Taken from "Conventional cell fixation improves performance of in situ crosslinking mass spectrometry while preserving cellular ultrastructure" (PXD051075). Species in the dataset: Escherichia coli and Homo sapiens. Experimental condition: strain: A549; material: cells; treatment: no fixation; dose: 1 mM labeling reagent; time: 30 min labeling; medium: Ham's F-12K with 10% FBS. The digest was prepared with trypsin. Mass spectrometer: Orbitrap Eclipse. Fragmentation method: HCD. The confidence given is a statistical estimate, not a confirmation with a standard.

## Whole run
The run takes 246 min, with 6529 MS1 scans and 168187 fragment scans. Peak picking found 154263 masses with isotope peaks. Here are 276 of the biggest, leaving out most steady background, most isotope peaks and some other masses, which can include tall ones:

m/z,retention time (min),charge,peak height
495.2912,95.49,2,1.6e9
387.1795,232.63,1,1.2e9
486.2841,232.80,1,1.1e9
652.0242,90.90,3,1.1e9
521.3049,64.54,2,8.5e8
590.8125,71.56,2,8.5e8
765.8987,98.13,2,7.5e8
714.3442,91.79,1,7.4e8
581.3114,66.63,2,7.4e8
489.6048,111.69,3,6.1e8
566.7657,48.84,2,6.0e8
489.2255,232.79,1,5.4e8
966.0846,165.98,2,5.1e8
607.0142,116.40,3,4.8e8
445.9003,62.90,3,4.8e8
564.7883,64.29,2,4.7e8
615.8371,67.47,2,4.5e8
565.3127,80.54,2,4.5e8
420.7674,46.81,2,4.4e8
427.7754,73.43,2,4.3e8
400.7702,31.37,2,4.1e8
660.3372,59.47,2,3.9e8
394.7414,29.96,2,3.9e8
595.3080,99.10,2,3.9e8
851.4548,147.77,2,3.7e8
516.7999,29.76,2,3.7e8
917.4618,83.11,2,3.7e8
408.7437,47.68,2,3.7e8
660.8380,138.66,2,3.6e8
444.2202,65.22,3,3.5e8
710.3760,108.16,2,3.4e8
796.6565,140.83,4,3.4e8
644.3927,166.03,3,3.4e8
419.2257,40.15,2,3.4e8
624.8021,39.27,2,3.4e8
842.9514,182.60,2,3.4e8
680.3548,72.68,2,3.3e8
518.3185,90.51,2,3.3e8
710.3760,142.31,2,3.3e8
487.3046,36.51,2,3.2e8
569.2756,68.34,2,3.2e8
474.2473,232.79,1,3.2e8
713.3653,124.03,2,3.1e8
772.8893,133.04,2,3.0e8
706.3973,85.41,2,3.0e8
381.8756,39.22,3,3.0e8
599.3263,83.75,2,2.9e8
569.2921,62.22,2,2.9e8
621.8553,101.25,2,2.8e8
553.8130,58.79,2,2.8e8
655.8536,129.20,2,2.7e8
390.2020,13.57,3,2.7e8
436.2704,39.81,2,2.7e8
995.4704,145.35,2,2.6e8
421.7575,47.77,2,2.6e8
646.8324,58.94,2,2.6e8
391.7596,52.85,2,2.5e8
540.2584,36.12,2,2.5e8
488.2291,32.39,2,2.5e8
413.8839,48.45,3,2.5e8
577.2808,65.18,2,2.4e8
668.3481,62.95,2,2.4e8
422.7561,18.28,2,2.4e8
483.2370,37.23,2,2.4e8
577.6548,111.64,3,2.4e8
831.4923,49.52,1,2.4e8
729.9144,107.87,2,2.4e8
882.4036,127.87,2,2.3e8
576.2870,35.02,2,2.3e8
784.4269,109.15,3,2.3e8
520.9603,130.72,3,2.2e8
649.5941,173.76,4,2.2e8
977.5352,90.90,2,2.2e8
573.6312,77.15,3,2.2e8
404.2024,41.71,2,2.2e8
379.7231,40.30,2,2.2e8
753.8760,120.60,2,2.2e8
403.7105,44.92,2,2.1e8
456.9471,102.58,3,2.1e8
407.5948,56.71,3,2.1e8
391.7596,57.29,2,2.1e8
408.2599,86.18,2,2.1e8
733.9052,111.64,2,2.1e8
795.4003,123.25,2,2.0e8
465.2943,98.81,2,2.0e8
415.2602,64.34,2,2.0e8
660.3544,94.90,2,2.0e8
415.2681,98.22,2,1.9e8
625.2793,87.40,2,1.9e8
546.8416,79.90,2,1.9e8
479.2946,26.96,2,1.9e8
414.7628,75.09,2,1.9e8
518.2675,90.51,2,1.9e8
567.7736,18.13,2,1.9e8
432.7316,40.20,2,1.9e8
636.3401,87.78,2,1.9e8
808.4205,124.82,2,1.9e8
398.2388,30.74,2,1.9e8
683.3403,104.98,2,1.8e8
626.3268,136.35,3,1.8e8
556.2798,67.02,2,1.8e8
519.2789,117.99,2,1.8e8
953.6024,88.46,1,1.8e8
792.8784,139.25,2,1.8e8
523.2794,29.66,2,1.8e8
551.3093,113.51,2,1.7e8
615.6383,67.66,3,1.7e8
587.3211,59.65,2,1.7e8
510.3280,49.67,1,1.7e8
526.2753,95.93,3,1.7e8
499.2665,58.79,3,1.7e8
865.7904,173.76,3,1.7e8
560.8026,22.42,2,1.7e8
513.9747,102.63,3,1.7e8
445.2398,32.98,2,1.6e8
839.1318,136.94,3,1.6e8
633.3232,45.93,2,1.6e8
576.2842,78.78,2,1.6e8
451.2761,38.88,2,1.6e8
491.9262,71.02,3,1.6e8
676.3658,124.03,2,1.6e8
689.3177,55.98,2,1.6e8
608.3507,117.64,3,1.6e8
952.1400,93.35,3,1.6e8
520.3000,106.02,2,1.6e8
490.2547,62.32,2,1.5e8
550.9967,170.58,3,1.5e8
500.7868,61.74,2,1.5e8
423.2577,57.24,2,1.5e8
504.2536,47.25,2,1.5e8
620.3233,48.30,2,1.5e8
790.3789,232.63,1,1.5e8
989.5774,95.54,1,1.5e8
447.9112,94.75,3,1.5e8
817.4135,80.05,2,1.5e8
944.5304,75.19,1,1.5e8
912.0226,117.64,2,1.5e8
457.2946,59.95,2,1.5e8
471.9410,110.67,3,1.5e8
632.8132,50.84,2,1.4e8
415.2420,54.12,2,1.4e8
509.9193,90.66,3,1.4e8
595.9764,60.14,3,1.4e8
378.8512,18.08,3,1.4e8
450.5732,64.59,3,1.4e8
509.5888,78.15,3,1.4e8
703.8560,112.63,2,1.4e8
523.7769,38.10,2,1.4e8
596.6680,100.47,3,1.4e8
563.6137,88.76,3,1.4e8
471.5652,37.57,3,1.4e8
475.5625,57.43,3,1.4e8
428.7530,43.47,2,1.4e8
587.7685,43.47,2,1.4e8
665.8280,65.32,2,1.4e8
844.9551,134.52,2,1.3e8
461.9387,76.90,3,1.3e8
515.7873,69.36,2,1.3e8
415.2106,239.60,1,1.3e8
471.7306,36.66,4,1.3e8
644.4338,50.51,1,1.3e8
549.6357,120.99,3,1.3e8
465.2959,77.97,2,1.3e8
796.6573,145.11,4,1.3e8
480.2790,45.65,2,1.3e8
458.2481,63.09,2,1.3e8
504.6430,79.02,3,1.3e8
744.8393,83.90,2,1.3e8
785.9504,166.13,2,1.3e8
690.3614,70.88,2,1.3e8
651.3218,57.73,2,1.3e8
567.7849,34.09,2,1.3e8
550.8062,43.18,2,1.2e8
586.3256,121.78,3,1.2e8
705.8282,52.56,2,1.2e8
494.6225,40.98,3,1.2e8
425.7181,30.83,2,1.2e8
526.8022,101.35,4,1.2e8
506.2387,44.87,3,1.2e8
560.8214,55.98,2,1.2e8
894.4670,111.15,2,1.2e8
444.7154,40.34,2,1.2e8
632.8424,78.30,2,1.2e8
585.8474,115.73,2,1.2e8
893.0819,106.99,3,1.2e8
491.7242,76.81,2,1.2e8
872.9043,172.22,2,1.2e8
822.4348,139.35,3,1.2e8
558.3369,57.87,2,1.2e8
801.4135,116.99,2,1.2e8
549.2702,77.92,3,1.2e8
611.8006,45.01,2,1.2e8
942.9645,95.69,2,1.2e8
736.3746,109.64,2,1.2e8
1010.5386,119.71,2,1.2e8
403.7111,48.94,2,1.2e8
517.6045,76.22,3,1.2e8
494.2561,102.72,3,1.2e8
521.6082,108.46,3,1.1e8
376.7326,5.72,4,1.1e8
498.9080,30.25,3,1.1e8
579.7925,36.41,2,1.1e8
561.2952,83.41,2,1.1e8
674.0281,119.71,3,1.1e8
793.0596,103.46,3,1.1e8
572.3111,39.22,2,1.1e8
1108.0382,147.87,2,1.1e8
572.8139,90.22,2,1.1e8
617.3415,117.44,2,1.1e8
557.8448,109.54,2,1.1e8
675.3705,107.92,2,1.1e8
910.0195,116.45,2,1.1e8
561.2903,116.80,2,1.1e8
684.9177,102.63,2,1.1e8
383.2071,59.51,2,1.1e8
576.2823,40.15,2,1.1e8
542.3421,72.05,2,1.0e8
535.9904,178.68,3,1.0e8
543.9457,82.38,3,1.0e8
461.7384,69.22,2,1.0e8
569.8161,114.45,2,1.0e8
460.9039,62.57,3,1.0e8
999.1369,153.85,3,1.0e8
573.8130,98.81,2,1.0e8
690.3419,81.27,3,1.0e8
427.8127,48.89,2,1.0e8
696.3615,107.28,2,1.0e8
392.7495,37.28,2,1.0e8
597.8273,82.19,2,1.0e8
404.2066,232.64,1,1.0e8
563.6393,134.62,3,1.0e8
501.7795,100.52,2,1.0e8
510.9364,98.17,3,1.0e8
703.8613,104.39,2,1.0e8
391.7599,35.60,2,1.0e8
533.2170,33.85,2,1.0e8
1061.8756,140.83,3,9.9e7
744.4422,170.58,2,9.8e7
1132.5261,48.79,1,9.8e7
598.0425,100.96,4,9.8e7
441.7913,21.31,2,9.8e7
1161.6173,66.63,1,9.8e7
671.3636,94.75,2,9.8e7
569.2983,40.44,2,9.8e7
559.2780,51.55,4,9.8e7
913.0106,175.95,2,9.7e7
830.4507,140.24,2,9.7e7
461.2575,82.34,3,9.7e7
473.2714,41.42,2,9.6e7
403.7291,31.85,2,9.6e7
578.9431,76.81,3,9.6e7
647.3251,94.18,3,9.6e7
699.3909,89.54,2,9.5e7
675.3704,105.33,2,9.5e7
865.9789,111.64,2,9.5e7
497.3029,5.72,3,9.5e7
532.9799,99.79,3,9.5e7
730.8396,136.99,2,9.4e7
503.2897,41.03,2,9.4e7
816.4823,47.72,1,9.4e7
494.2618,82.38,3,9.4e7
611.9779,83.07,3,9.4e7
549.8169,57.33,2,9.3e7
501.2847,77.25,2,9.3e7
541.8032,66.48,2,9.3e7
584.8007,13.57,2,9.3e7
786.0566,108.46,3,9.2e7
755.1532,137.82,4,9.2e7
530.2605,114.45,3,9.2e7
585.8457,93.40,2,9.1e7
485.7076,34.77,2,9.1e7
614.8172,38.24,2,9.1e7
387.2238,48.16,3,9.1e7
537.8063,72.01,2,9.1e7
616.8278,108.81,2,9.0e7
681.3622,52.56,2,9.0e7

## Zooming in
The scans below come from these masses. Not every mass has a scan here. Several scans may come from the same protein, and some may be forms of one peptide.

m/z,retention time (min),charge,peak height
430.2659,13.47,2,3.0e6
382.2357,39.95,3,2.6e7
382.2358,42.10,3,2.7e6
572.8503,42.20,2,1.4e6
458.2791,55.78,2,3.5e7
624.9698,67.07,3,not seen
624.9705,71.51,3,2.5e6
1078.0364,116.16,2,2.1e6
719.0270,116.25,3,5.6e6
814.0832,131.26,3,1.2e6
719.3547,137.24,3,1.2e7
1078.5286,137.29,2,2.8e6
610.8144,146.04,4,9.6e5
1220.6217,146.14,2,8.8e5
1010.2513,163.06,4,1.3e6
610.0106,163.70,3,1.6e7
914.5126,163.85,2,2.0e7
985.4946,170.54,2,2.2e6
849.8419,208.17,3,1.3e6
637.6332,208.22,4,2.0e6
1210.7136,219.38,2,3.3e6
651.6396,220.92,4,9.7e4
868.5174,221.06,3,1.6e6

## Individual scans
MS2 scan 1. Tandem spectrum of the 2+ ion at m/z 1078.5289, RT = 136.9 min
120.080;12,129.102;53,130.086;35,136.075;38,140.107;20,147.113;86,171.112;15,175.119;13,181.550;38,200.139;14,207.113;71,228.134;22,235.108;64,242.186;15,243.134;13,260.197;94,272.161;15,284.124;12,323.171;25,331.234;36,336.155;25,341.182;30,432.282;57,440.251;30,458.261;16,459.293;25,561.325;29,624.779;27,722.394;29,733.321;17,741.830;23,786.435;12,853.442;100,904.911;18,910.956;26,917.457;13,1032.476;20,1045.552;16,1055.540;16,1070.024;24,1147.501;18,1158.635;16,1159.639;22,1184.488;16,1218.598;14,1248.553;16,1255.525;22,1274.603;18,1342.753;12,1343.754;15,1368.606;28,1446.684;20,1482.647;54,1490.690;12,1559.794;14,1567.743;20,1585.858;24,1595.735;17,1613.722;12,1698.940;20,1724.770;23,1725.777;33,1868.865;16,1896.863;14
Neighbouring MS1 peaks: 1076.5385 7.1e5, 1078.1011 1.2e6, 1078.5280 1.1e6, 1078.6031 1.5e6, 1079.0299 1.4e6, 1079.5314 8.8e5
Fragment annotation:
F immonium: 120.080
y1-H2O: 129.102
y1-NH3: 130.086
Y immonium: 136.075
y1: 147.113
internal-LN-CO: 200.139
a2: 207.113
internal-LN: 228.134
b2: 235.108
y2-H2O: 242.186
internal-IE: 243.134
y2: 260.197
y3: 331.234
b3: 336.155
y4: 432.282
y5: 561.325
y13++: 722.394
b13-NH3++: 733.321
b13++: 741.830
y15++: 853.442
b16-NH3++: 904.911
y16++: 910.956
precursor-NH3++: 1070.024
b10: 1184.488
b11: 1255.525
b12: 1368.606
b13: 1482.647
a14: 1567.743
b14: 1595.735
b15: 1724.770
b15 isotope: 1725.777
a17: 1868.865
b17: 1896.863
Suggested sequence: AYTN(deam)FDAERDALNIETAIK
Match confidence: 0.90
Alternatives: none found
Protein: Annexin A2 (ANXA2, P07355) (or a close relative)

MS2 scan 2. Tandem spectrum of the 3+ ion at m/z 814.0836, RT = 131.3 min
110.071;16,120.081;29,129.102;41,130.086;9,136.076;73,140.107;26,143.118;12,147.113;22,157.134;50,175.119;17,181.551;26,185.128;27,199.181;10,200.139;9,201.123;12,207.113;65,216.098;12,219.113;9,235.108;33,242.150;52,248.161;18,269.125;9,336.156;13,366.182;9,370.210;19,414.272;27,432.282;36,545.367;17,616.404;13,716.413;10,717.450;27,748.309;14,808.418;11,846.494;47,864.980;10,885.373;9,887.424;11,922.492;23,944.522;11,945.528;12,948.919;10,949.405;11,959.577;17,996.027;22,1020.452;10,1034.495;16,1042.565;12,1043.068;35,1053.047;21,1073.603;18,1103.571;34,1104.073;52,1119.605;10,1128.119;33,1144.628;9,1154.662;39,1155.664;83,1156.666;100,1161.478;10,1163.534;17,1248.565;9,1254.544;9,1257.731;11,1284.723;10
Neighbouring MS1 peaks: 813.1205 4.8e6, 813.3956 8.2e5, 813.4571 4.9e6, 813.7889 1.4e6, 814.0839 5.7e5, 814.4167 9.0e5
Against scan 1, this peptide measures about 284.19 Da heavier. The peaks in common include scan 1's b2, b3 and y1. Moved by the same mass, divided by the ion's charge: that scan's y16++ to 1053.047 (y18++ here).
Fragment annotation:
F immonium: 120.081
y1-H2O: 129.102
y1-NH3: 130.086
Y immonium: 136.076
y1: 147.113
internal-AL-CO: 157.134
internal-AL: 185.128
a2: 207.113
internal-TN: 216.098
b2: 235.108
y2: 248.161
b3: 336.156
y3-H2O: 414.272
y3: 432.282
y4: 545.367
y5: 616.404
y6: 717.450
y7: 846.494
y15++: 864.980
y16++: 922.492
y8: 959.577
y17++: 996.027
y18++: 1053.047
y19++: 1103.571
y19++ isotope: 1104.073
b11: 1254.544
y11: 1257.731
Suggested sequence: AYTNFDAERDALNIETAIK(prop)TK
Match confidence: 0.90
Alternatives: none found
Protein: Annexin A2 (ANXA2, P07355) (or a close relative)

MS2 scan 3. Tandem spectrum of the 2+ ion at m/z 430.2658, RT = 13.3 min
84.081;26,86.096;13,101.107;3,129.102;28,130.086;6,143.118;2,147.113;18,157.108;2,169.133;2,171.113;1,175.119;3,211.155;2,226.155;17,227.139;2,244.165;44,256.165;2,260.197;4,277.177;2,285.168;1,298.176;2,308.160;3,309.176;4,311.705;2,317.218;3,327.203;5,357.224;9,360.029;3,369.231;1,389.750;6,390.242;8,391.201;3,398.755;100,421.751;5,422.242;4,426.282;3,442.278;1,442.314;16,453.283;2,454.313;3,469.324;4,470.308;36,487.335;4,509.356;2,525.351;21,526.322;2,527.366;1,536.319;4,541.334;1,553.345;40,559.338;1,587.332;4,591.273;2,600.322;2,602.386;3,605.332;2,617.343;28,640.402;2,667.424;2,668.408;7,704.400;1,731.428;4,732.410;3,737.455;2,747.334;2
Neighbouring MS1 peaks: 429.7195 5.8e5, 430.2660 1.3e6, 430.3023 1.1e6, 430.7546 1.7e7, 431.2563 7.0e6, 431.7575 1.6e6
Fragment annotation:
K-NH3 immonium: 84.081
L/I immonium: 86.096
a1: 101.107
y1-H2O: 129.102
y1-NH3: 130.086
y1: 147.113
y2: 260.197
precursor-NH3++: 421.751
y6: 602.386
y7: 731.428
Suggested sequence: KELASALK
Match confidence: 0.75
Alternatives: KELTQIK (0.15)
Protein: Annexin A2 (ANXA2, P07355) (or a close relative), if the peptide is right
Probably mixed in: RVTIM(ox)PK, 2+, precursor 430.75. Ions: y2 244.165, b3 357.224, y3 391.201, b4 470.308, y5 605.332, b5 617.343, y6 704.400

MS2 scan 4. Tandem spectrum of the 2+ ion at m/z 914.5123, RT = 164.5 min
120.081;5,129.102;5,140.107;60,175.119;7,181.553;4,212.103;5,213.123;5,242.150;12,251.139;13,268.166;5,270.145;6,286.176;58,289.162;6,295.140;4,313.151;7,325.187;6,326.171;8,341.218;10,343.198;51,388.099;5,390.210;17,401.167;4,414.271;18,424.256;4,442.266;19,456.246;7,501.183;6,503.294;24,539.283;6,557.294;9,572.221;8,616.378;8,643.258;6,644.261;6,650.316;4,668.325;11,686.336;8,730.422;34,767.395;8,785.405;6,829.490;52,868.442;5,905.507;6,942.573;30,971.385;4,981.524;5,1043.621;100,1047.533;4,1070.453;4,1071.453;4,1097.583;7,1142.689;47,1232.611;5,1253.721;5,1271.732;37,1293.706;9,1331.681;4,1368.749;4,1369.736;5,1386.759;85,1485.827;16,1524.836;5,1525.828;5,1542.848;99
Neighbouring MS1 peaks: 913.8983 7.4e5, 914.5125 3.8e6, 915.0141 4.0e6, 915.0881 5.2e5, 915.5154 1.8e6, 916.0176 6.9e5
Fragment annotation:
y1: 175.119
internal-K(prop)G: 242.150
b2-H2O: 268.166
b2: 286.176
y2: 289.162
b3-H2O: 325.187
b3-NH3: 326.171
internal-K(prop)GV: 341.218
b3: 343.198
y3: 390.210
internal-GVDE: 401.167
a4: 414.271
b4-H2O: 424.256
b4: 442.266
internal-K(prop)GVD: 456.246
y4: 503.294
b5-H2O: 539.283
b5: 557.294
y5: 616.378
b6-H2O: 668.325
b6: 686.336
y6: 730.422
b7-H2O: 767.395
b7: 785.405
y7: 829.490
b8-H2O: 868.442
precursor-H2O++: 905.507
y8: 942.573
b9-H2O: 981.524
y9: 1043.621
y10: 1142.689
y11-H2O: 1253.721
y11: 1271.732
y12-H2O: 1368.749
y12-NH3: 1369.736
y12: 1386.759
y13: 1485.827
y14-H2O: 1524.836
y14-NH3: 1525.828
y14: 1542.848
Suggested sequence: TK(prop)GVDEVTIVNILTNR
Match confidence: 0.90
Alternatives: none found
Protein: Annexin A2 (ANXA2, P07355)

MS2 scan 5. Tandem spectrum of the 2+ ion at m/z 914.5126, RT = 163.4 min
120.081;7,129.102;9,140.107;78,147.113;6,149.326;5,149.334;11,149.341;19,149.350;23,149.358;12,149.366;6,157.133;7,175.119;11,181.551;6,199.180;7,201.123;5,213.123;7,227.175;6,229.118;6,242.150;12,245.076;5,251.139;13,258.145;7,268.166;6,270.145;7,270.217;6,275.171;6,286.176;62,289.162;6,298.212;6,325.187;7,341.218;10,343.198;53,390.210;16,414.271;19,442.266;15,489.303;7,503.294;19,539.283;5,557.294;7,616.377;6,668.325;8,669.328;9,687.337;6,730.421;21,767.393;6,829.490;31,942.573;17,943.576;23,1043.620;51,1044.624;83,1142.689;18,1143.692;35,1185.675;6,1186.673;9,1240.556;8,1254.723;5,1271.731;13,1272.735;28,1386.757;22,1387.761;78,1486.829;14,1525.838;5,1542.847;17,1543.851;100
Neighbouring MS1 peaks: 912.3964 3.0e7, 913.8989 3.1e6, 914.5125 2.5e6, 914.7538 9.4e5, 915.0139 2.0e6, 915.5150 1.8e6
Same precursor as scan 4. Recurring here: that scan's y6, y7, y8, y9, y10, y11, y12 and y14.
Fragment annotation:
y1: 175.119
b2-H2O: 268.166
b2: 286.176
y2: 289.162
b3-H2O: 325.187
internal-K(prop)GV: 341.218
b3: 343.198
y3: 390.210
a4: 414.271
b4: 442.266
y4: 503.294
b5-H2O: 539.283
b5: 557.294
y5: 616.377
b6-H2O: 668.325
y6: 730.421
b7-H2O: 767.393
y7: 829.490
y8: 942.573
y9: 1043.620
y10: 1142.689
y11: 1271.731
y12: 1386.757
y14: 1542.847
Suggested sequence: TK(prop)GVDEVTIVNILTNR
Match confidence: 0.90
Alternatives: none found
Protein: Annexin A2 (ANXA2, P07355)

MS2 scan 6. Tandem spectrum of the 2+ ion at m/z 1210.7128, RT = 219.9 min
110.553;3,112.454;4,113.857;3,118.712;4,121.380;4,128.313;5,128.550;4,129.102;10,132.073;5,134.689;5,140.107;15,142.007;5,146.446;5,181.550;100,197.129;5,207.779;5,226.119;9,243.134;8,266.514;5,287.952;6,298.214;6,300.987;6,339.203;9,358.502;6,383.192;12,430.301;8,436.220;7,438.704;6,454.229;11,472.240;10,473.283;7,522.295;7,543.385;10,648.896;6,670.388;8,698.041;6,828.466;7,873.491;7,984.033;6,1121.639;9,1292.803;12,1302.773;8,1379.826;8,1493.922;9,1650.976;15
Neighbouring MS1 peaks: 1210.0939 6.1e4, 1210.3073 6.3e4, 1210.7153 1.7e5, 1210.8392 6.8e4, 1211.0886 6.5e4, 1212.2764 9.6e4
Fragment annotation:
y1-H2O: 129.102
b2: 243.134
b4-H2O: 383.192
y4: 430.301
b5-H2O: 454.229
b5: 472.240
y5: 543.385
y12: 1292.803
y13: 1379.826
y16: 1650.976
Suggested sequence: ELASALK(prop)SALSGHLETVILGLLK isolated at M+1
Match confidence: 0.40
Alternatives: none found
Protein: Annexin A2 (ANXA2, P07355) (or a close relative), if the peptide is right

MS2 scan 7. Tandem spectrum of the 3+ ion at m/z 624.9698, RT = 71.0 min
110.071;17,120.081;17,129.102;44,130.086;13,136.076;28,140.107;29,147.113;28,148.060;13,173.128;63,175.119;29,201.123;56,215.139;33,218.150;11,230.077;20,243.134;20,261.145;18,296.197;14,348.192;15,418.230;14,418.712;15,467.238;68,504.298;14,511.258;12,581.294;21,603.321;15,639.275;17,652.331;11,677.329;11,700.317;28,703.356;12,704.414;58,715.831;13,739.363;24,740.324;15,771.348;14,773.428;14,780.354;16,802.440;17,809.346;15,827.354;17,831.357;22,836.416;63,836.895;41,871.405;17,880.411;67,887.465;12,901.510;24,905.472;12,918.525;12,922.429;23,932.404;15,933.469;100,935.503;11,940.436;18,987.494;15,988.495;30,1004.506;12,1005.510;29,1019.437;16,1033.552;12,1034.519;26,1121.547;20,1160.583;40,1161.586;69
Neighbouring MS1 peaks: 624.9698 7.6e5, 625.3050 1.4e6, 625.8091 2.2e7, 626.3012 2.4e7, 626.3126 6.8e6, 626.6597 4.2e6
Fragment annotation:
H immonium: 110.071
y1-H2O: 129.102
y1-NH3: 130.086
Y immonium: 136.076
y1: 147.113
a2: 173.128
b2: 201.123
internal-LE-CO: 215.139
internal-LE: 243.134
b3-H2O: 296.197
y4: 418.230
y8++: 418.712
y9++: 467.238
y5: 581.294
y6: 652.331
y14++: 715.831
y7: 739.363
y15-H2O++: 771.348
y15++: 780.354
y8: 836.416
y16++: 836.895
y17-H2O++: 871.405
y17++: 880.411
b9-H2O: 922.429
y9: 933.469
b9: 940.436
y10: 1034.519
y11: 1121.547
Suggested sequence: LSLEGDHSTPPSAYGS(fo)VK
Match confidence: 0.85
Alternatives: none found
Protein: Annexin A2 (ANXA2, P07355) (or a close relative)

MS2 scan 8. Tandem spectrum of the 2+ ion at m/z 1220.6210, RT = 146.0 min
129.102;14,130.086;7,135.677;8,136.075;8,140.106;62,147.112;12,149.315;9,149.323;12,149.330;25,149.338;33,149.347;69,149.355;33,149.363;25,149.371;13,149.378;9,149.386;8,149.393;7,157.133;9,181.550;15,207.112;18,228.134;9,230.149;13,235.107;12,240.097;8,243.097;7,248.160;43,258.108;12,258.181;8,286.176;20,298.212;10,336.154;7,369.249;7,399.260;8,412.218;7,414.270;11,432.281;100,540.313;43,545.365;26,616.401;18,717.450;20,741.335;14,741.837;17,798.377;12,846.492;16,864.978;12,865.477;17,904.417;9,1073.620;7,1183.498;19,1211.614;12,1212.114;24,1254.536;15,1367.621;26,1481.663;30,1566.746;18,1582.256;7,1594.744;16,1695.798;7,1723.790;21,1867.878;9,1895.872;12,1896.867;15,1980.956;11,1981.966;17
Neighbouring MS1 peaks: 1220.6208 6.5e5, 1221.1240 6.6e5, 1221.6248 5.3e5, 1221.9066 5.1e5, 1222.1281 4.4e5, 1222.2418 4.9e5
The same neutral mass as scan 2, in a different charge state, but 15 min later. Shared peaks include scan 2's y1, y2, y3, y4, y5, y6, y7 and y15++.
Fragment annotation:
y1-H2O: 129.102
y1-NH3: 130.086
Y immonium: 136.075
y1: 147.112
a2: 207.112
internal-LN: 228.134
y2-H2O: 230.149
b2: 235.107
y2: 248.160
internal-K(prop)T-CO: 258.181
internal-K(prop)T: 286.176
internal-IK(prop): 298.212
b3: 336.154
internal-AIK(prop): 369.249
internal-IK(prop)T: 399.260
y3-H2O: 414.270
y3: 432.281
y4: 545.365
y5: 616.401
y6: 717.450
b13++: 741.335
b13++ isotope: 741.837
y7: 846.492
y15++: 864.978
y15++ isotope: 865.477
b16-NH3++: 904.417
y9: 1073.620
b10: 1183.498
precursor-H2O++: 1211.614
precursor-NH3++: 1212.114
b11: 1254.536
b12: 1367.621
b13: 1481.663
a14: 1566.746
b14: 1594.744
a15: 1695.798
b15: 1723.790
a17: 1867.878
b17: 1895.872
b17 isotope: 1896.867
Suggested sequence: AYTNFDAERDALNIETAIK(prop)TK
Match confidence: 0.90
Alternatives: none found
Protein: Annexin A2 (ANXA2, P07355) (or a close relative)

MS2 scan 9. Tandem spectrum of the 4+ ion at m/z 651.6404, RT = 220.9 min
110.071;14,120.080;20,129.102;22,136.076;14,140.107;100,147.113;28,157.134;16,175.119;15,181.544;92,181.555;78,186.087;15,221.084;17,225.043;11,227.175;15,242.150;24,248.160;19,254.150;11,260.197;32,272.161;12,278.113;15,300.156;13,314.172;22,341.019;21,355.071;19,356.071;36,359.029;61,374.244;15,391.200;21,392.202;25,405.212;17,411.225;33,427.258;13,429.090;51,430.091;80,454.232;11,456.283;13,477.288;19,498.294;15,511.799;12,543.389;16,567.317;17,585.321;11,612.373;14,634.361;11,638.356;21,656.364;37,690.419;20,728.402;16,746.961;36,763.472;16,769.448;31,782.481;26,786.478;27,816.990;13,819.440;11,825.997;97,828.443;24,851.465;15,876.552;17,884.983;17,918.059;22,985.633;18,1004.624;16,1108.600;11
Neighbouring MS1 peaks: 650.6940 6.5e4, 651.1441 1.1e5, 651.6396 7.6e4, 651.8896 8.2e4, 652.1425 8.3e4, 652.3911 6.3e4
Fragment annotation:
H immonium: 110.071
y1-H2O: 129.102
y1: 147.113
a1: 157.134
internal-LAS-H2O: 254.150
y2: 260.197
internal-LAS: 272.161
b2: 314.172
b3: 427.258
internal-SALK(prop): 456.283
b8++: 477.288
b4: 498.294
b9-H2O++: 511.799
y5: 543.389
b5-H2O: 567.317
b5: 585.321
y17+++: 612.373
b6-H2O: 638.356
b6: 656.364
y13++: 690.419
y14++: 746.961
b7: 769.448
y15++: 782.481
y16-H2O++: 816.990
y16++: 825.997
y17++: 918.059
y9: 985.633
Suggested sequence: K(prop)ELASALK(prop)SALSGHLETVILGLLK
Match confidence: 0.75
Alternatives: (prop)-KELASALK(prop)SALSGHLETVILGLLK (0.15)
Protein: Annexin A2 (ANXA2, P07355) (or a close relative)

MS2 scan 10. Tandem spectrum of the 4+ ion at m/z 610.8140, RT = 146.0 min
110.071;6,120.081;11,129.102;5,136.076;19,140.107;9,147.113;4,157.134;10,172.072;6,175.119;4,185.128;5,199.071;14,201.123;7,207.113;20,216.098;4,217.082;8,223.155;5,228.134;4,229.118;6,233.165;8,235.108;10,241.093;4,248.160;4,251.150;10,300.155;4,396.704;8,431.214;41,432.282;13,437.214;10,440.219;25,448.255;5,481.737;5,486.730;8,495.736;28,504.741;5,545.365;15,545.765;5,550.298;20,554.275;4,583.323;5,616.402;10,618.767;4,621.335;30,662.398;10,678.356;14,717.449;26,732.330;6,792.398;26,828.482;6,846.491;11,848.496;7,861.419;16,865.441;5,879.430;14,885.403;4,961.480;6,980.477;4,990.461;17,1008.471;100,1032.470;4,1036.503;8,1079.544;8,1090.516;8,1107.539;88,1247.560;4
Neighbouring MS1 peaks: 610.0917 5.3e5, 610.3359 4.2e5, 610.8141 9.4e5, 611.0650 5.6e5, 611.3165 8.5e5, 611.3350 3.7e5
Fragment annotation:
F immonium: 120.081
y1-H2O: 129.102
Y immonium: 136.076
y1: 147.113
a2: 207.113
b2: 235.108
y2: 248.160
y3: 432.282
y4: 545.365
y5: 616.402
b11-H2O++: 618.767
y6: 717.449
b13-H2O++: 732.330
y7-H2O: 828.482
y7: 846.491
Suggested sequence: AYTNFDAERDALNIETAIK(prop)TK
Match confidence: 0.40
Alternatives: none found
Protein: Annexin A2 (ANXA2, P07355) (or a close relative), if the peptide is right

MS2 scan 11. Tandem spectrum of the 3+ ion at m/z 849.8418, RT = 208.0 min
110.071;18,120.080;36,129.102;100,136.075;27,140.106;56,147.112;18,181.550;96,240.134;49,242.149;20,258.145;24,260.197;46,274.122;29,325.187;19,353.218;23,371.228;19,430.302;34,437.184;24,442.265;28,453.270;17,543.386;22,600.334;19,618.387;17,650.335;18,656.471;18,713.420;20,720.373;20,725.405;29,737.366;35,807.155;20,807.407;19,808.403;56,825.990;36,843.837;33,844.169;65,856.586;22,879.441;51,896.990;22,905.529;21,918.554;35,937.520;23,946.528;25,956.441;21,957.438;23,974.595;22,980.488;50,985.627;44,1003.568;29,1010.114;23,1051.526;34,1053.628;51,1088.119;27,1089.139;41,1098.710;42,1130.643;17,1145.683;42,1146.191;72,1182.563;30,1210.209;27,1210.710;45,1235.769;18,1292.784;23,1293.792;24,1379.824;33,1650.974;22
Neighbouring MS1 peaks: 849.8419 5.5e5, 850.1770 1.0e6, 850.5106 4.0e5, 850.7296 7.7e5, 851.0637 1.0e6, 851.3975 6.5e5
Fragment annotation:
H immonium: 110.071
y1-H2O: 129.102
y1: 147.112
b2-H2O: 240.134
b2: 258.145
y2: 260.197
b3-H2O: 353.218
b3: 371.228
y4: 430.302
b4: 442.265
y5: 543.386
b6: 600.334
y11++: 618.387
y6: 656.471
b7: 713.420
b14++: 725.405
y16++: 825.990
precursor-H2O+++: 843.837
precursor-NH3+++: 844.169
y8: 856.586
b17++: 896.990
b18-H2O++: 937.520
b18++: 946.528
y18++: 974.595
y9: 985.627
y19++: 1010.114
y20++: 1053.628
b21++: 1088.119
y21++: 1089.139
y10: 1098.710
y22++: 1145.683
y22++ isotope: 1146.191
y23++: 1210.209
y23++ isotope: 1210.710
y11: 1235.769
y12: 1292.784
y12 isotope: 1293.792
y13: 1379.824
y16: 1650.974
Suggested sequence: KELASALK(prop)SALSGHLETVILGLLK
Match confidence: 0.90
Alternatives: none found
Protein: Annexin A2 (ANXA2, P07355) (or a close relative)

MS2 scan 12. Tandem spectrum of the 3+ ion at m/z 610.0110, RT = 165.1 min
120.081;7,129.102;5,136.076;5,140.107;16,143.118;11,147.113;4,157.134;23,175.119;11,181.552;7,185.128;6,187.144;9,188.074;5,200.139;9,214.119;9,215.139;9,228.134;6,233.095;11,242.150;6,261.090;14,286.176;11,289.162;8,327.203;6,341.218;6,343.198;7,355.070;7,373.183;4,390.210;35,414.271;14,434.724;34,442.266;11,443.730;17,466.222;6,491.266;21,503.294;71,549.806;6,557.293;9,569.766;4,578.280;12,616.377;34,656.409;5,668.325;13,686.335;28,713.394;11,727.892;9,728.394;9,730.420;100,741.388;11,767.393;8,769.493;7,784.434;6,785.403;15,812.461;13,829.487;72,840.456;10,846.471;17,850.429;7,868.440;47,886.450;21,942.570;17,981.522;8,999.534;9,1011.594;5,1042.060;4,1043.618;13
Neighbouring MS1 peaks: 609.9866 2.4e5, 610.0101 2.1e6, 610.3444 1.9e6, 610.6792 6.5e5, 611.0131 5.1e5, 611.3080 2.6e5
The same neutral mass as scan 5, in a different charge state, but 2 min later. Shared peaks include that scan's y2, y3, y4, y5, y6, y7, y8 and y9.
Fragment annotation:
y1: 175.119
internal-TI-CO: 187.144
internal-NI-CO: 200.139
internal-VN: 214.119
internal-TI: 215.139
internal-NI: 228.134
internal-K(prop)G: 242.150
b2: 286.176
y2: 289.162
internal-IVN: 327.203
internal-K(prop)GV: 341.218
b3: 343.198
y3-NH3: 373.183
y3: 390.210
a4: 414.271
b8-H2O++: 434.724
b4: 442.266
b8++: 443.730
b9-H2O++: 491.266
y4: 503.294
b10++: 549.806
b5: 557.293
y5: 616.377
b6-H2O: 668.325
b6: 686.335
y6-NH3: 713.394
y6: 730.420
b7-H2O: 767.393
b7: 785.403
y7-NH3: 812.461
y7: 829.487
b8-H2O: 868.440
b8: 886.450
y8: 942.570
b9-H2O: 981.522
b9: 999.534
y9: 1043.618
Suggested sequence: TK(prop)GVDEVTIVNILTNR
Match confidence: 0.50
Alternatives: none found
Protein: Annexin A2 (ANXA2, P07355), if the peptide is right

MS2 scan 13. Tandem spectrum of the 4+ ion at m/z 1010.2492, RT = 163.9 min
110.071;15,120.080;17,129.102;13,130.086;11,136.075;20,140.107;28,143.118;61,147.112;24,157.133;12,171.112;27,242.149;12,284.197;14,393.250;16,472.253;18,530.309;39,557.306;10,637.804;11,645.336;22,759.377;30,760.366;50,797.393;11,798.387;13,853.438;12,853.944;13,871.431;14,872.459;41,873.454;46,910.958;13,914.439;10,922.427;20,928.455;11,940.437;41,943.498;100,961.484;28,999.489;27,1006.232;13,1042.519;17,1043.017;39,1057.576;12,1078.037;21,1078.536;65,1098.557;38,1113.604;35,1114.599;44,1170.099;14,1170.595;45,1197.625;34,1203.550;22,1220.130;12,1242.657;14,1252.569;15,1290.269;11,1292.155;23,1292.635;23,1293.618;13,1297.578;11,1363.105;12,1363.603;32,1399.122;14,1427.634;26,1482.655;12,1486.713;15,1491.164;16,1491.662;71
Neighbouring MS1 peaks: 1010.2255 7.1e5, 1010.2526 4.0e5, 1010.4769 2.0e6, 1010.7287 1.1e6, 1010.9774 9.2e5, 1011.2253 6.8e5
Fragment annotation:
H immonium: 110.071
F immonium: 120.080
y1-H2O: 129.102
y1-NH3: 130.086
Y immonium: 136.075
y1: 147.112
b13-H2O++: 637.804
y15++: 853.438
y15++ isotope: 853.944
b9-H2O: 922.427
b9: 940.437
y18++: 1042.519
y18++ isotope: 1043.017
y19++: 1078.037
y20++: 1170.595
y21++: 1220.130
y23++: 1292.155
Suggested sequence: LSLEGDHSTPPSAYGSVK(cam)AYTNFDAERDALNIETAIK
Match confidence: 0.40
Alternatives: none found
Protein: Annexin A2 (ANXA2, P07355) (or a close relative), if the peptide is right

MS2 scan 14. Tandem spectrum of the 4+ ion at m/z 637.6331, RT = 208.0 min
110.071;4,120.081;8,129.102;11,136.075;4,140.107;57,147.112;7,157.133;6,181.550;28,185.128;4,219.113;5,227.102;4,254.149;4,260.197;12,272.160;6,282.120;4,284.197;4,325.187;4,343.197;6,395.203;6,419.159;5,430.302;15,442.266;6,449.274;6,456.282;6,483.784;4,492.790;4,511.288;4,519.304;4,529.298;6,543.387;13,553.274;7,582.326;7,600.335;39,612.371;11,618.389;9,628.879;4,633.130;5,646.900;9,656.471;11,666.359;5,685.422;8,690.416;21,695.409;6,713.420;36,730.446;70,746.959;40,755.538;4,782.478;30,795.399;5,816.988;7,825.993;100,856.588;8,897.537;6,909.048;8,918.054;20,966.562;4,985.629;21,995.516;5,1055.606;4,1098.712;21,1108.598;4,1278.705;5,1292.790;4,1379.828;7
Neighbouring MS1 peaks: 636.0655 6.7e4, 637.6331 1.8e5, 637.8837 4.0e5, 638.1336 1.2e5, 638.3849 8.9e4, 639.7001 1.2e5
The same neutral mass as scan 11, in a different charge state and at about the same time. Recurring here: that scan's y6, y8, y9, y10, y11++, y12, y13 and y16++.
Fragment annotation:
H immonium: 110.071
y1-H2O: 129.102
y1: 147.112
internal-LA-CO: 157.133
internal-LA: 185.128
internal-K(prop)S-H2O: 254.149
y2: 260.197
internal-K(prop)S: 272.160
internal-SGH: 282.120
internal-ILG: 284.197
internal-K(prop)SA-H2O: 325.187
internal-K(prop)SA: 343.197
internal-LSGH: 395.203
y4: 430.302
b4: 442.266
b8++: 449.274
internal-SALK(prop): 456.282
b9-H2O++: 483.784
b9++: 492.790
b5-H2O: 511.288
b10-H2O++: 519.304
b5: 529.298
y5: 543.387
b6-H2O: 582.326
b6: 600.335
y17+++: 612.371
y11++: 618.389
precursor-H2O++++: 633.130
y12++: 646.900
y6: 656.471
a7: 685.422
y13++: 690.416
b7-H2O: 695.409
b7: 713.420
y14++: 746.959
y7: 755.538
y15++: 782.478
y16-H2O++: 816.988
y16++: 825.993
y8: 856.588
b8: 897.537
y17-H2O++: 909.048
y17++: 918.054
b9-H2O: 966.562
y9: 985.629
b10: 1055.606
y10: 1098.712
y12: 1292.790
y13: 1379.828
Suggested sequence: KELASALK(prop)SALSGHLETVILGLLK
Match confidence: 0.90
Alternatives: none found
Protein: Annexin A2 (ANXA2, P07355) (or a close relative)

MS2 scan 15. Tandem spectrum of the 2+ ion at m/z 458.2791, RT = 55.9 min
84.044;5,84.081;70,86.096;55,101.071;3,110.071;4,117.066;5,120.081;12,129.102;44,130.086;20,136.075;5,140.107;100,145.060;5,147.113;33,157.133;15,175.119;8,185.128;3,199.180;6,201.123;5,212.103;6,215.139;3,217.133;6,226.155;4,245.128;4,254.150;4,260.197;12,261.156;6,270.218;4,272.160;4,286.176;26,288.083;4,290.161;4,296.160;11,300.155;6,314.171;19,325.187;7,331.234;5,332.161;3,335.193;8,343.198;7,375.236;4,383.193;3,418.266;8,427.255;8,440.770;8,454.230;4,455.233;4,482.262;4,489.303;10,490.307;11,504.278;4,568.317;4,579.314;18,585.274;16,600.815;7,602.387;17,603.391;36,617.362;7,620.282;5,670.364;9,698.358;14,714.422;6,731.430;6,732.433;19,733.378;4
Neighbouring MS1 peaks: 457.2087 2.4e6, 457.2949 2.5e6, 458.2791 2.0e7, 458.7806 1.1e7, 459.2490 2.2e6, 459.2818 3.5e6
Fragment annotation:
E-H2O immonium: 84.044
K-NH3 immonium: 84.081
L/I immonium: 86.096
y1-H2O: 129.102
y1-NH3: 130.086
y1: 147.113
a1: 157.133
y4-NH3++: 201.123
internal-LAS-H2O: 254.150
y2: 260.197
internal-LAS: 272.160
a2: 286.176
b2-H2O: 296.160
b2: 314.171
y3: 331.234
internal-LASA: 343.198
y4: 418.266
b3: 427.255
y5: 489.303
y6: 602.387
y7: 731.430
Suggested sequence: K(prop)ELASALK
Match confidence: 0.80
Alternatives: (prop)-KELASALK (0.10)
Protein: Annexin A2 (ANXA2, P07355) (or a close relative)

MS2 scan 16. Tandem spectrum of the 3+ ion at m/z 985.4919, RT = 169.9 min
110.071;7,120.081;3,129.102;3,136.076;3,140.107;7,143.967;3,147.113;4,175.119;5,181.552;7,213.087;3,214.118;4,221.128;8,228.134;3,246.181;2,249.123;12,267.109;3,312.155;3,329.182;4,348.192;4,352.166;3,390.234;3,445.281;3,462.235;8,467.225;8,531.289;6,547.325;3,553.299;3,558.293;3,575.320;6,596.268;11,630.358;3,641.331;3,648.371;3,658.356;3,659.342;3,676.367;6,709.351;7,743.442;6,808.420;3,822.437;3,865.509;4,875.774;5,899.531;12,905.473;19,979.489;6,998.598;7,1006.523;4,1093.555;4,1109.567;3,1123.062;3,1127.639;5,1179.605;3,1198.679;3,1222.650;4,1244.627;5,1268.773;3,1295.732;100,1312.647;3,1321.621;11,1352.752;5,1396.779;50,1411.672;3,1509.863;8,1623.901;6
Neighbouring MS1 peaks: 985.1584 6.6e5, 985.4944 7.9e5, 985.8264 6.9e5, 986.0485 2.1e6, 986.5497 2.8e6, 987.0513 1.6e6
Fragment annotation:
H immonium: 110.071
y1-H2O: 129.102
Y immonium: 136.076
y1: 147.113
b2-H2O: 213.087
y2: 246.181
b3-H2O: 312.155
y4: 390.234
b4: 467.225
y5: 553.299
b5: 596.268
b6: 709.351
y8: 808.420
b7: 822.437
y24+++: 875.774
y9: 905.473
precursor-H2O+++: 979.489
y10: 1006.523
y11: 1093.555
y23++: 1244.627
Suggested sequence: (ac)-STVHEILC(cam)KLSLEGDHSTPPSAYGSVK
Match confidence: 0.90
Alternatives: none found
Protein: Annexin A2 (ANXA2, P07355) (or a close relative)

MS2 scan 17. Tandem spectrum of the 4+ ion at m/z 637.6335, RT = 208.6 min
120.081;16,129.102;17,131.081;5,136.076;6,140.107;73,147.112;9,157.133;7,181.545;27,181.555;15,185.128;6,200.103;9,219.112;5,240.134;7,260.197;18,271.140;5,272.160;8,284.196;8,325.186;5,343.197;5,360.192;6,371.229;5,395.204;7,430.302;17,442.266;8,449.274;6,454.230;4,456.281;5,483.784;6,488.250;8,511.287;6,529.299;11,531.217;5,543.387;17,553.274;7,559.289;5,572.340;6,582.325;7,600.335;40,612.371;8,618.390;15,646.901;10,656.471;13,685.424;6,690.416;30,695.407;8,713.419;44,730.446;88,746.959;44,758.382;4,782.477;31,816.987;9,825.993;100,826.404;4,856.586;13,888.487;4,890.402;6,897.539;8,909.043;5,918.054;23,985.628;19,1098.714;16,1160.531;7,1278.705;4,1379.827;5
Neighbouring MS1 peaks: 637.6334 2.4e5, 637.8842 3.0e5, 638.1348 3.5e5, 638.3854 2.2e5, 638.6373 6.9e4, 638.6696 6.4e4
The same neutral mass as scan 11, at another charge. Shared peaks include that scan's y5, y6, y8, y9, y10, y11++, y13 and y16++.
Fragment annotation:
y1-H2O: 129.102
y1: 147.112
internal-LA-CO: 157.133
internal-LA: 185.128
b2-H2O: 240.134
y2: 260.197
internal-K(prop)S: 272.160
internal-ILG: 284.196
internal-K(prop)SA-H2O: 325.186
internal-K(prop)SA: 343.197
b3: 371.229
internal-LSGH: 395.204
y4: 430.302
b4: 442.266
b8++: 449.274
internal-SALK(prop): 456.281
b9-H2O++: 483.784
b5-H2O: 511.287
b5: 529.299
y5: 543.387
a6: 572.340
b6-H2O: 582.325
b6: 600.335
y17+++: 612.371
y11++: 618.390
y12++: 646.901
y6: 656.471
a7: 685.424
y13++: 690.416
b7-H2O: 695.407
b7: 713.419
y14++: 746.959
y15++: 782.477
y16-H2O++: 816.987
y16++: 825.993
y8: 856.586
b17-NH3++: 888.487
b8: 897.539
y17-H2O++: 909.043
y17++: 918.054
y9: 985.628
y10: 1098.714
y13: 1379.827
Suggested sequence: KELASALK(prop)SALSGHLETVILGLLK
Match confidence: 0.90
Alternatives: none found
Protein: Annexin A2 (ANXA2, P07355) (or a close relative)

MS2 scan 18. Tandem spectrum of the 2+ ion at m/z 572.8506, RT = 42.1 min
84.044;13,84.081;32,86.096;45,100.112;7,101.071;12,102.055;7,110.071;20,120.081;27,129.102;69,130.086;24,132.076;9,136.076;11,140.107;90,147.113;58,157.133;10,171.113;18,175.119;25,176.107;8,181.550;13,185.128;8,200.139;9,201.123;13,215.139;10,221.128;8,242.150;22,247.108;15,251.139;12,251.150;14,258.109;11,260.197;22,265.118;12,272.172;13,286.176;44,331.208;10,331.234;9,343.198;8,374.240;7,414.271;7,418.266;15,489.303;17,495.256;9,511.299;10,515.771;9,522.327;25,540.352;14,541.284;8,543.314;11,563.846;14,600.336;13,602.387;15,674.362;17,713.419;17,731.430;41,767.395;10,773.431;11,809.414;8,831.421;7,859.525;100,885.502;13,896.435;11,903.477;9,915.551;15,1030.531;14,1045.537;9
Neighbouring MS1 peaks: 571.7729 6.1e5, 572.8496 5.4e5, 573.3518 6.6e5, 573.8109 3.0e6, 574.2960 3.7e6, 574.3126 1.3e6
Fragment annotation:
E-H2O immonium: 84.044
K-NH3 immonium: 84.081
L/I immonium: 86.096
E immonium: 102.055
y1-H2O: 129.102
y1-NH3: 130.086
y1: 147.113
y2: 260.197
b2: 286.176
y3: 331.234
internal-LASA: 343.198
b3: 414.271
y4: 418.266
y5: 489.303
y9++: 522.327
b4: 543.314
precursor-H2O++: 563.846
y6: 602.387
y7-H2O: 713.419
y7: 731.430
y8: 859.525
b8: 885.502
Suggested sequence: TK(prop)KELASALK
Match confidence: 0.90
Alternatives: none found
Protein: Annexin A2 (ANXA2, P07355) (or a close relative)

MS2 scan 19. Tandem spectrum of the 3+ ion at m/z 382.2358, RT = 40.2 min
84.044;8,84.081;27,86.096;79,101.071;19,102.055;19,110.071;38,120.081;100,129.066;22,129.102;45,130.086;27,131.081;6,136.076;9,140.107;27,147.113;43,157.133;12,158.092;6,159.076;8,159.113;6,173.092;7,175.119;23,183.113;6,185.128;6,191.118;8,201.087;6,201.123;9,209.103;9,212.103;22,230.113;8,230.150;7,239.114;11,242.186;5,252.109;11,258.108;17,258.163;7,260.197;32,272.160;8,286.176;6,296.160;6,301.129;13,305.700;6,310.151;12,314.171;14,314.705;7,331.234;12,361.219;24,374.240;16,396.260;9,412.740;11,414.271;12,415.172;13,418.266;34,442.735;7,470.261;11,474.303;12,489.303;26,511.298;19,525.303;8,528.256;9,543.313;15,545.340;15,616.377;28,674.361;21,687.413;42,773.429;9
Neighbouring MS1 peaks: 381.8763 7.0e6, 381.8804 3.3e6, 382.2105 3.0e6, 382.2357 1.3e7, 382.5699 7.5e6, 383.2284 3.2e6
Same neutral mass as scan 18, in a different charge state, but 2 min earlier. A modification may sit on another residue here, which would move the fragments between the two sites. Shared peaks include that scan's b3, b4, y1, y2, y3, y4 and y5.
Fragment annotation:
E-H2O immonium: 84.044
K-NH3 immonium: 84.081
L/I immonium: 86.096
E immonium: 102.055
y1-H2O: 129.102
y1-NH3: 130.086
y1: 147.113
y4-NH3++: 201.123
internal-ASA-H2O: 212.103
internal-ASA: 230.113
b2: 230.150
y2-H2O: 242.186
y2: 260.197
b4++: 272.160
internal-ELA-H2O: 296.160
internal-ELA: 314.171
y3: 331.234
b3-H2O: 396.260
b3: 414.271
y4: 418.266
y5: 489.303
b4-H2O: 525.303
b4: 543.313
Suggested sequence: TKK(prop)ELASALK
Match confidence: 0.80
Alternatives: TK(prop)KELASALK (0.10)
Protein: Annexin A2 (ANXA2, P07355) (or a close relative)

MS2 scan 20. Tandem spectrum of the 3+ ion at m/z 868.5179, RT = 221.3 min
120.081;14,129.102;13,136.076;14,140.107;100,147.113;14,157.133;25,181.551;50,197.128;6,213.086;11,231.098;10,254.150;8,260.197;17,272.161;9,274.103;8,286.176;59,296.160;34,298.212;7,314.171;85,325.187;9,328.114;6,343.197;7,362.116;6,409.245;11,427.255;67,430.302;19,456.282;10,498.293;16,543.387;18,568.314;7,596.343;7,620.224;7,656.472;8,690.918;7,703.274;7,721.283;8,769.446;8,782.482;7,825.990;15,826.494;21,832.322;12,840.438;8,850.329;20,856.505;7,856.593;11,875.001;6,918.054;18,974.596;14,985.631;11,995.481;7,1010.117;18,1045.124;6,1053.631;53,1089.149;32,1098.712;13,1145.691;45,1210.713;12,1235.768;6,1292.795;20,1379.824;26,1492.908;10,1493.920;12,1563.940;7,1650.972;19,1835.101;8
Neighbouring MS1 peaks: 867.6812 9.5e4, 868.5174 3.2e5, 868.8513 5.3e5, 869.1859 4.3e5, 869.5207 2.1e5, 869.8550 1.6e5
Compared with scan 17, this peptide measures about 56.03 Da heavier. Shared peaks include that scan's y6, y8, y9, y10, y13, y15++, y16++ and y17++. Moved by the same mass: scan 17's b3 to 427.255, b4 to 498.293, b7 to 769.446.
Fragment annotation:
y1-H2O: 129.102
y1: 147.113
a1: 157.133
internal-ET-H2O: 213.086
internal-ET: 231.098
internal-K(prop)S-H2O: 254.150
y2: 260.197
internal-K(prop)S: 272.161
a2: 286.176
b2-H2O: 296.160
internal-LK(prop): 298.212
b2: 314.171
internal-K(prop)SA-H2O: 325.187
internal-K(prop)SA: 343.197
b3-H2O: 409.245
b3: 427.255
y4: 430.302
internal-SALK(prop): 456.282
b4: 498.293
y5: 543.387
y6: 656.472
b7: 769.446
y15++: 782.482
y16++: 825.990
y16++ isotope: 826.494
y8: 856.593
y17++: 918.054
y18++: 974.596
y9: 985.631
y19++: 1010.117
y20-NH3++: 1045.124
y20++: 1053.631
y21++: 1089.149
y10: 1098.712
y22++: 1145.691
y11: 1235.768
y12: 1292.795
y13: 1379.824
y14: 1492.908
y14 isotope: 1493.920
y15: 1563.940
y16: 1650.972
y17: 1835.101
Suggested sequence: K(prop)ELASALK(prop)SALSGHLETVILGLLK
Match confidence: 0.90
Alternatives: none found
Protein: Annexin A2 (ANXA2, P07355) (or a close relative)

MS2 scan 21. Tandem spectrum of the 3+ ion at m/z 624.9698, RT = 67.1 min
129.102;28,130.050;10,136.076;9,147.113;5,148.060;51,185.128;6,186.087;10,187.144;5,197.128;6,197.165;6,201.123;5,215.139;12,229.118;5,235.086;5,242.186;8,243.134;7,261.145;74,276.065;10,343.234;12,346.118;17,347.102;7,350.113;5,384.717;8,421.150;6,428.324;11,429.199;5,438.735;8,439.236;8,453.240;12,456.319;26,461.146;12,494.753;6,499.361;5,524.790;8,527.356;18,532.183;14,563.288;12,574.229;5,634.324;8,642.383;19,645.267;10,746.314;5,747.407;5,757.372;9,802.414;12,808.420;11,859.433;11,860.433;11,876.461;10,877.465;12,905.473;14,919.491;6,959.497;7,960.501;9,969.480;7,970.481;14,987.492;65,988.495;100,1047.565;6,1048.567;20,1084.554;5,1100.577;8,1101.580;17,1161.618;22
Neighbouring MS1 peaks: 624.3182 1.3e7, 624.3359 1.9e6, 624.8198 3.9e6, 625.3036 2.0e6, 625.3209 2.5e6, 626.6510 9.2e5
Fragment annotation:
y1-H2O: 129.102
Y immonium: 136.076
y1: 147.113
a2: 201.123
b2: 229.118
y9++: 453.240
y8: 808.420
y9: 905.473
Suggested sequence: (fo)-LSLEGDHSTPPSAYGSVK
Match confidence: 0.15
Alternatives: LS(fo)LEGDHSTPPSAYGSVK (0.10); LSLEGDHS(fo)TPPSAYGSVK (0.10)
Protein: Annexin A2 (ANXA2, P07355) (or a close relative), if the peptide is right

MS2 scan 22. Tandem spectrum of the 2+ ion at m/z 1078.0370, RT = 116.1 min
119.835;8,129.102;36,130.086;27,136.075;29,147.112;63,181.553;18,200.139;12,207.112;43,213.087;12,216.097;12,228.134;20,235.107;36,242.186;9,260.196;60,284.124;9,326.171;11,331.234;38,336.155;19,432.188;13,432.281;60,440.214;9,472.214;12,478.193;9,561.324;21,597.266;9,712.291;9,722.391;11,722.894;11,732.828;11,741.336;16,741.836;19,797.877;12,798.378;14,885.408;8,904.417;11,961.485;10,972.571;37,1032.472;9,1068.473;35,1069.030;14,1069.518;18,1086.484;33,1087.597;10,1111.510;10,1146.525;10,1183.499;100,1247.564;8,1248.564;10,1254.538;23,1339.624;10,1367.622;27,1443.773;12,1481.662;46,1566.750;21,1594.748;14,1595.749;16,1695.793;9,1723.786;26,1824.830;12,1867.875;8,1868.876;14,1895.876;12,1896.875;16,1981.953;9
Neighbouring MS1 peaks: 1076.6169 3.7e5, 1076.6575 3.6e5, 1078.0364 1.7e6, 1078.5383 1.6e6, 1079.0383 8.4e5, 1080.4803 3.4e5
Against scan 1, this peptide measures about 0.98 Da lighter. The peaks in common include that scan's b2, b3, y1, y2, y3, y4, y5 and y13++. Moved by the same mass, divided by the ion's charge: scan 1's b10 to 1183.499, b11 to 1254.538, b12 to 1367.622, b13 to 1481.662, b13++ to 741.336.
Fragment annotation:
y1-H2O: 129.102
y1-NH3: 130.086
Y immonium: 136.075
y1: 147.112
internal-LN-CO: 200.139
a2: 207.112
internal-TN: 216.097
internal-LN: 228.134
b2: 235.107
y2-H2O: 242.186
y2: 260.196
y3: 331.234
b3: 336.155
b4-H2O: 432.188
y4: 432.281
internal-DAER: 472.214
internal-TNFD: 478.193
y5: 561.324
b5: 597.266
b6: 712.291
y13++: 722.391
y13++ isotope: 722.894
b13-NH3++: 732.828
b13++: 741.336
b13++ isotope: 741.836
b14++: 797.877
b14++ isotope: 798.378
b16-NH3++: 904.417
y9: 972.571
b9: 1068.473
precursor-H2O++: 1069.030
precursor-NH3++: 1069.518
y10: 1087.597
b10: 1183.499
b11: 1254.538
a12: 1339.624
b12: 1367.622
y13: 1443.773
b13: 1481.662
a14: 1566.750
b14: 1594.748
b14 isotope: 1595.749
a15: 1695.793
b15: 1723.786
b16: 1824.830
a17: 1867.875
a17 isotope: 1868.876
b17: 1895.876
b17 isotope: 1896.875
Suggested sequence: AYTNFDAERDALNIETAIK
Match confidence: 0.99
Alternatives: none found
Protein: Annexin A2 (ANXA2, P07355) (or a close relative)

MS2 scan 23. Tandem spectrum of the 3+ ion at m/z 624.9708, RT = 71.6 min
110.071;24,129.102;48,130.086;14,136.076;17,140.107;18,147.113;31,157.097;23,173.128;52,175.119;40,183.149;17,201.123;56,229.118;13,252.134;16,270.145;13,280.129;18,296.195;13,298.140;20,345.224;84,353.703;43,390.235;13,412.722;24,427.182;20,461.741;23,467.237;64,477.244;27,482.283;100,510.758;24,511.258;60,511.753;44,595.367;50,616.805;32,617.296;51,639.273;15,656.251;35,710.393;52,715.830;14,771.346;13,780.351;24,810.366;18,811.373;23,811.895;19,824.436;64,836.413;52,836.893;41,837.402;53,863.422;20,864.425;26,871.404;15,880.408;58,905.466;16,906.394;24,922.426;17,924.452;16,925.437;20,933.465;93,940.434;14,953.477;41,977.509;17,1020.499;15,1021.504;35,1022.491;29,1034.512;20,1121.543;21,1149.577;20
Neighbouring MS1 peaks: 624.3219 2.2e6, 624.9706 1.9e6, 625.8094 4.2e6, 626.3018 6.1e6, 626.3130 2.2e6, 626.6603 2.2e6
The same precursor as scan 7. A modification may sit on another residue here, which would move the fragments between the two sites. Shared peaks include that scan's y9, y9++, y10, y11, y14++, y15++, y16++ and y17++.
Fragment annotation:
H immonium: 110.071
y1-H2O: 129.102
y1-NH3: 130.086
Y immonium: 136.076
y1: 147.113
a2: 173.128
b2: 201.123
b3-H2O: 296.195
y4: 390.235
y9++: 467.237
y14++: 715.830
y15-H2O++: 771.346
y15++: 780.351
y8: 836.413
y16++: 836.893
y16++ isotope: 837.402
y17-H2O++: 871.404
y17++: 880.408
b9-H2O: 922.426
y9: 933.465
b9: 940.434
y10: 1034.512
y11: 1121.543
Suggested sequence: LSLEGDHSTPPS(fo)AYGSVK
Match confidence: 0.80
Alternatives: none found
Protein: Annexin A2 (ANXA2, P07355) (or a close relative), if the peptide is right

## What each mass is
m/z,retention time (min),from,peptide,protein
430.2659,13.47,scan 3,KELASALK (uncertain),"ANXA2 (or a close relative), if the peptide is right"
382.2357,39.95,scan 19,TKK(prop)ELASALK (site uncertain),ANXA2 (or a close relative)
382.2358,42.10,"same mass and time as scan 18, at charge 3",TK(prop)KELASALK,ANXA2 (or a close relative)
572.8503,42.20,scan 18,TK(prop)KELASALK,ANXA2 (or a close relative)
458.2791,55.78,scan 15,K(prop)ELASALK (site uncertain),ANXA2 (or a close relative)
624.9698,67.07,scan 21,(fo)-LSLEGDHSTPPSAYGSVK (only a guess),"ANXA2 (or a close relative), if the peptide is right"
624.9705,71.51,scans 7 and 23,LSLEGDHSTPPSAYGS(fo)VK,ANXA2 (or a close relative)
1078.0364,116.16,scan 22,AYTNFDAERDALNIETAIK,ANXA2 (or a close relative)
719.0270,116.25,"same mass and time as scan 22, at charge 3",AYTNFDAERDALNIETAIK,ANXA2 (or a close relative)
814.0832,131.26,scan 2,AYTNFDAERDALNIETAIK(prop)TK,ANXA2 (or a close relative)
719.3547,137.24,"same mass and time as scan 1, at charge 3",AYTN(deam)FDAERDALNIETAIK,ANXA2 (or a close relative)
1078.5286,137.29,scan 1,AYTN(deam)FDAERDALNIETAIK,ANXA2 (or a close relative)
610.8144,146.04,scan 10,AYTNFDAERDALNIETAIK(prop)TK (only a guess),"ANXA2 (or a close relative), if the peptide is right"
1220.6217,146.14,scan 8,AYTNFDAERDALNIETAIK(prop)TK,ANXA2 (or a close relative)
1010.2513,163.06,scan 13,LSLEGDHSTPPSAYGSVK(cam)AYTNFDAERDALNIETAIK (only a guess),"ANXA2 (or a close relative), if the peptide is right"
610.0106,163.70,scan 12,TK(prop)GVDEVTIVNILTNR (uncertain),"ANXA2, if the peptide is right"
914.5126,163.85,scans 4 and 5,TK(prop)GVDEVTIVNILTNR,ANXA2
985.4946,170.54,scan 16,(ac)-STVHEILC(cam)KLSLEGDHSTPPSAYGSVK,ANXA2 (or a close relative)
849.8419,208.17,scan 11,KELASALK(prop)SALSGHLETVILGLLK,ANXA2 (or a close relative)
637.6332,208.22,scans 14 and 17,KELASALK(prop)SALSGHLETVILGLLK,ANXA2 (or a close relative)
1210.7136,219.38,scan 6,ELASALK(prop)SALSGHLETVILGLLK isolated at M+1 (only a guess),"ANXA2 (or a close relative), if the peptide is right"
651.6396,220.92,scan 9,K(prop)ELASALK(prop)SALSGHLETVILGLLK (site uncertain),ANXA2 (or a close relative)
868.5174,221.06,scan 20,K(prop)ELASALK(prop)SALSGHLETVILGLLK,ANXA2 (or a close relative)

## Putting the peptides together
- Scans 1, 2, 4, 5, 7, 8, 9, 11, 14, 15, 16, 17, 18, 19, 20 and 22: 8 peptides of Annexin A2 (ANXA2, P07355). These scans cover residues 2-63 and 79-104 of its 339 residues. 7 of the peptides could also come from a close relative. Scans 3, 6, 10, 12, 13, 21 and 23 may belong here too.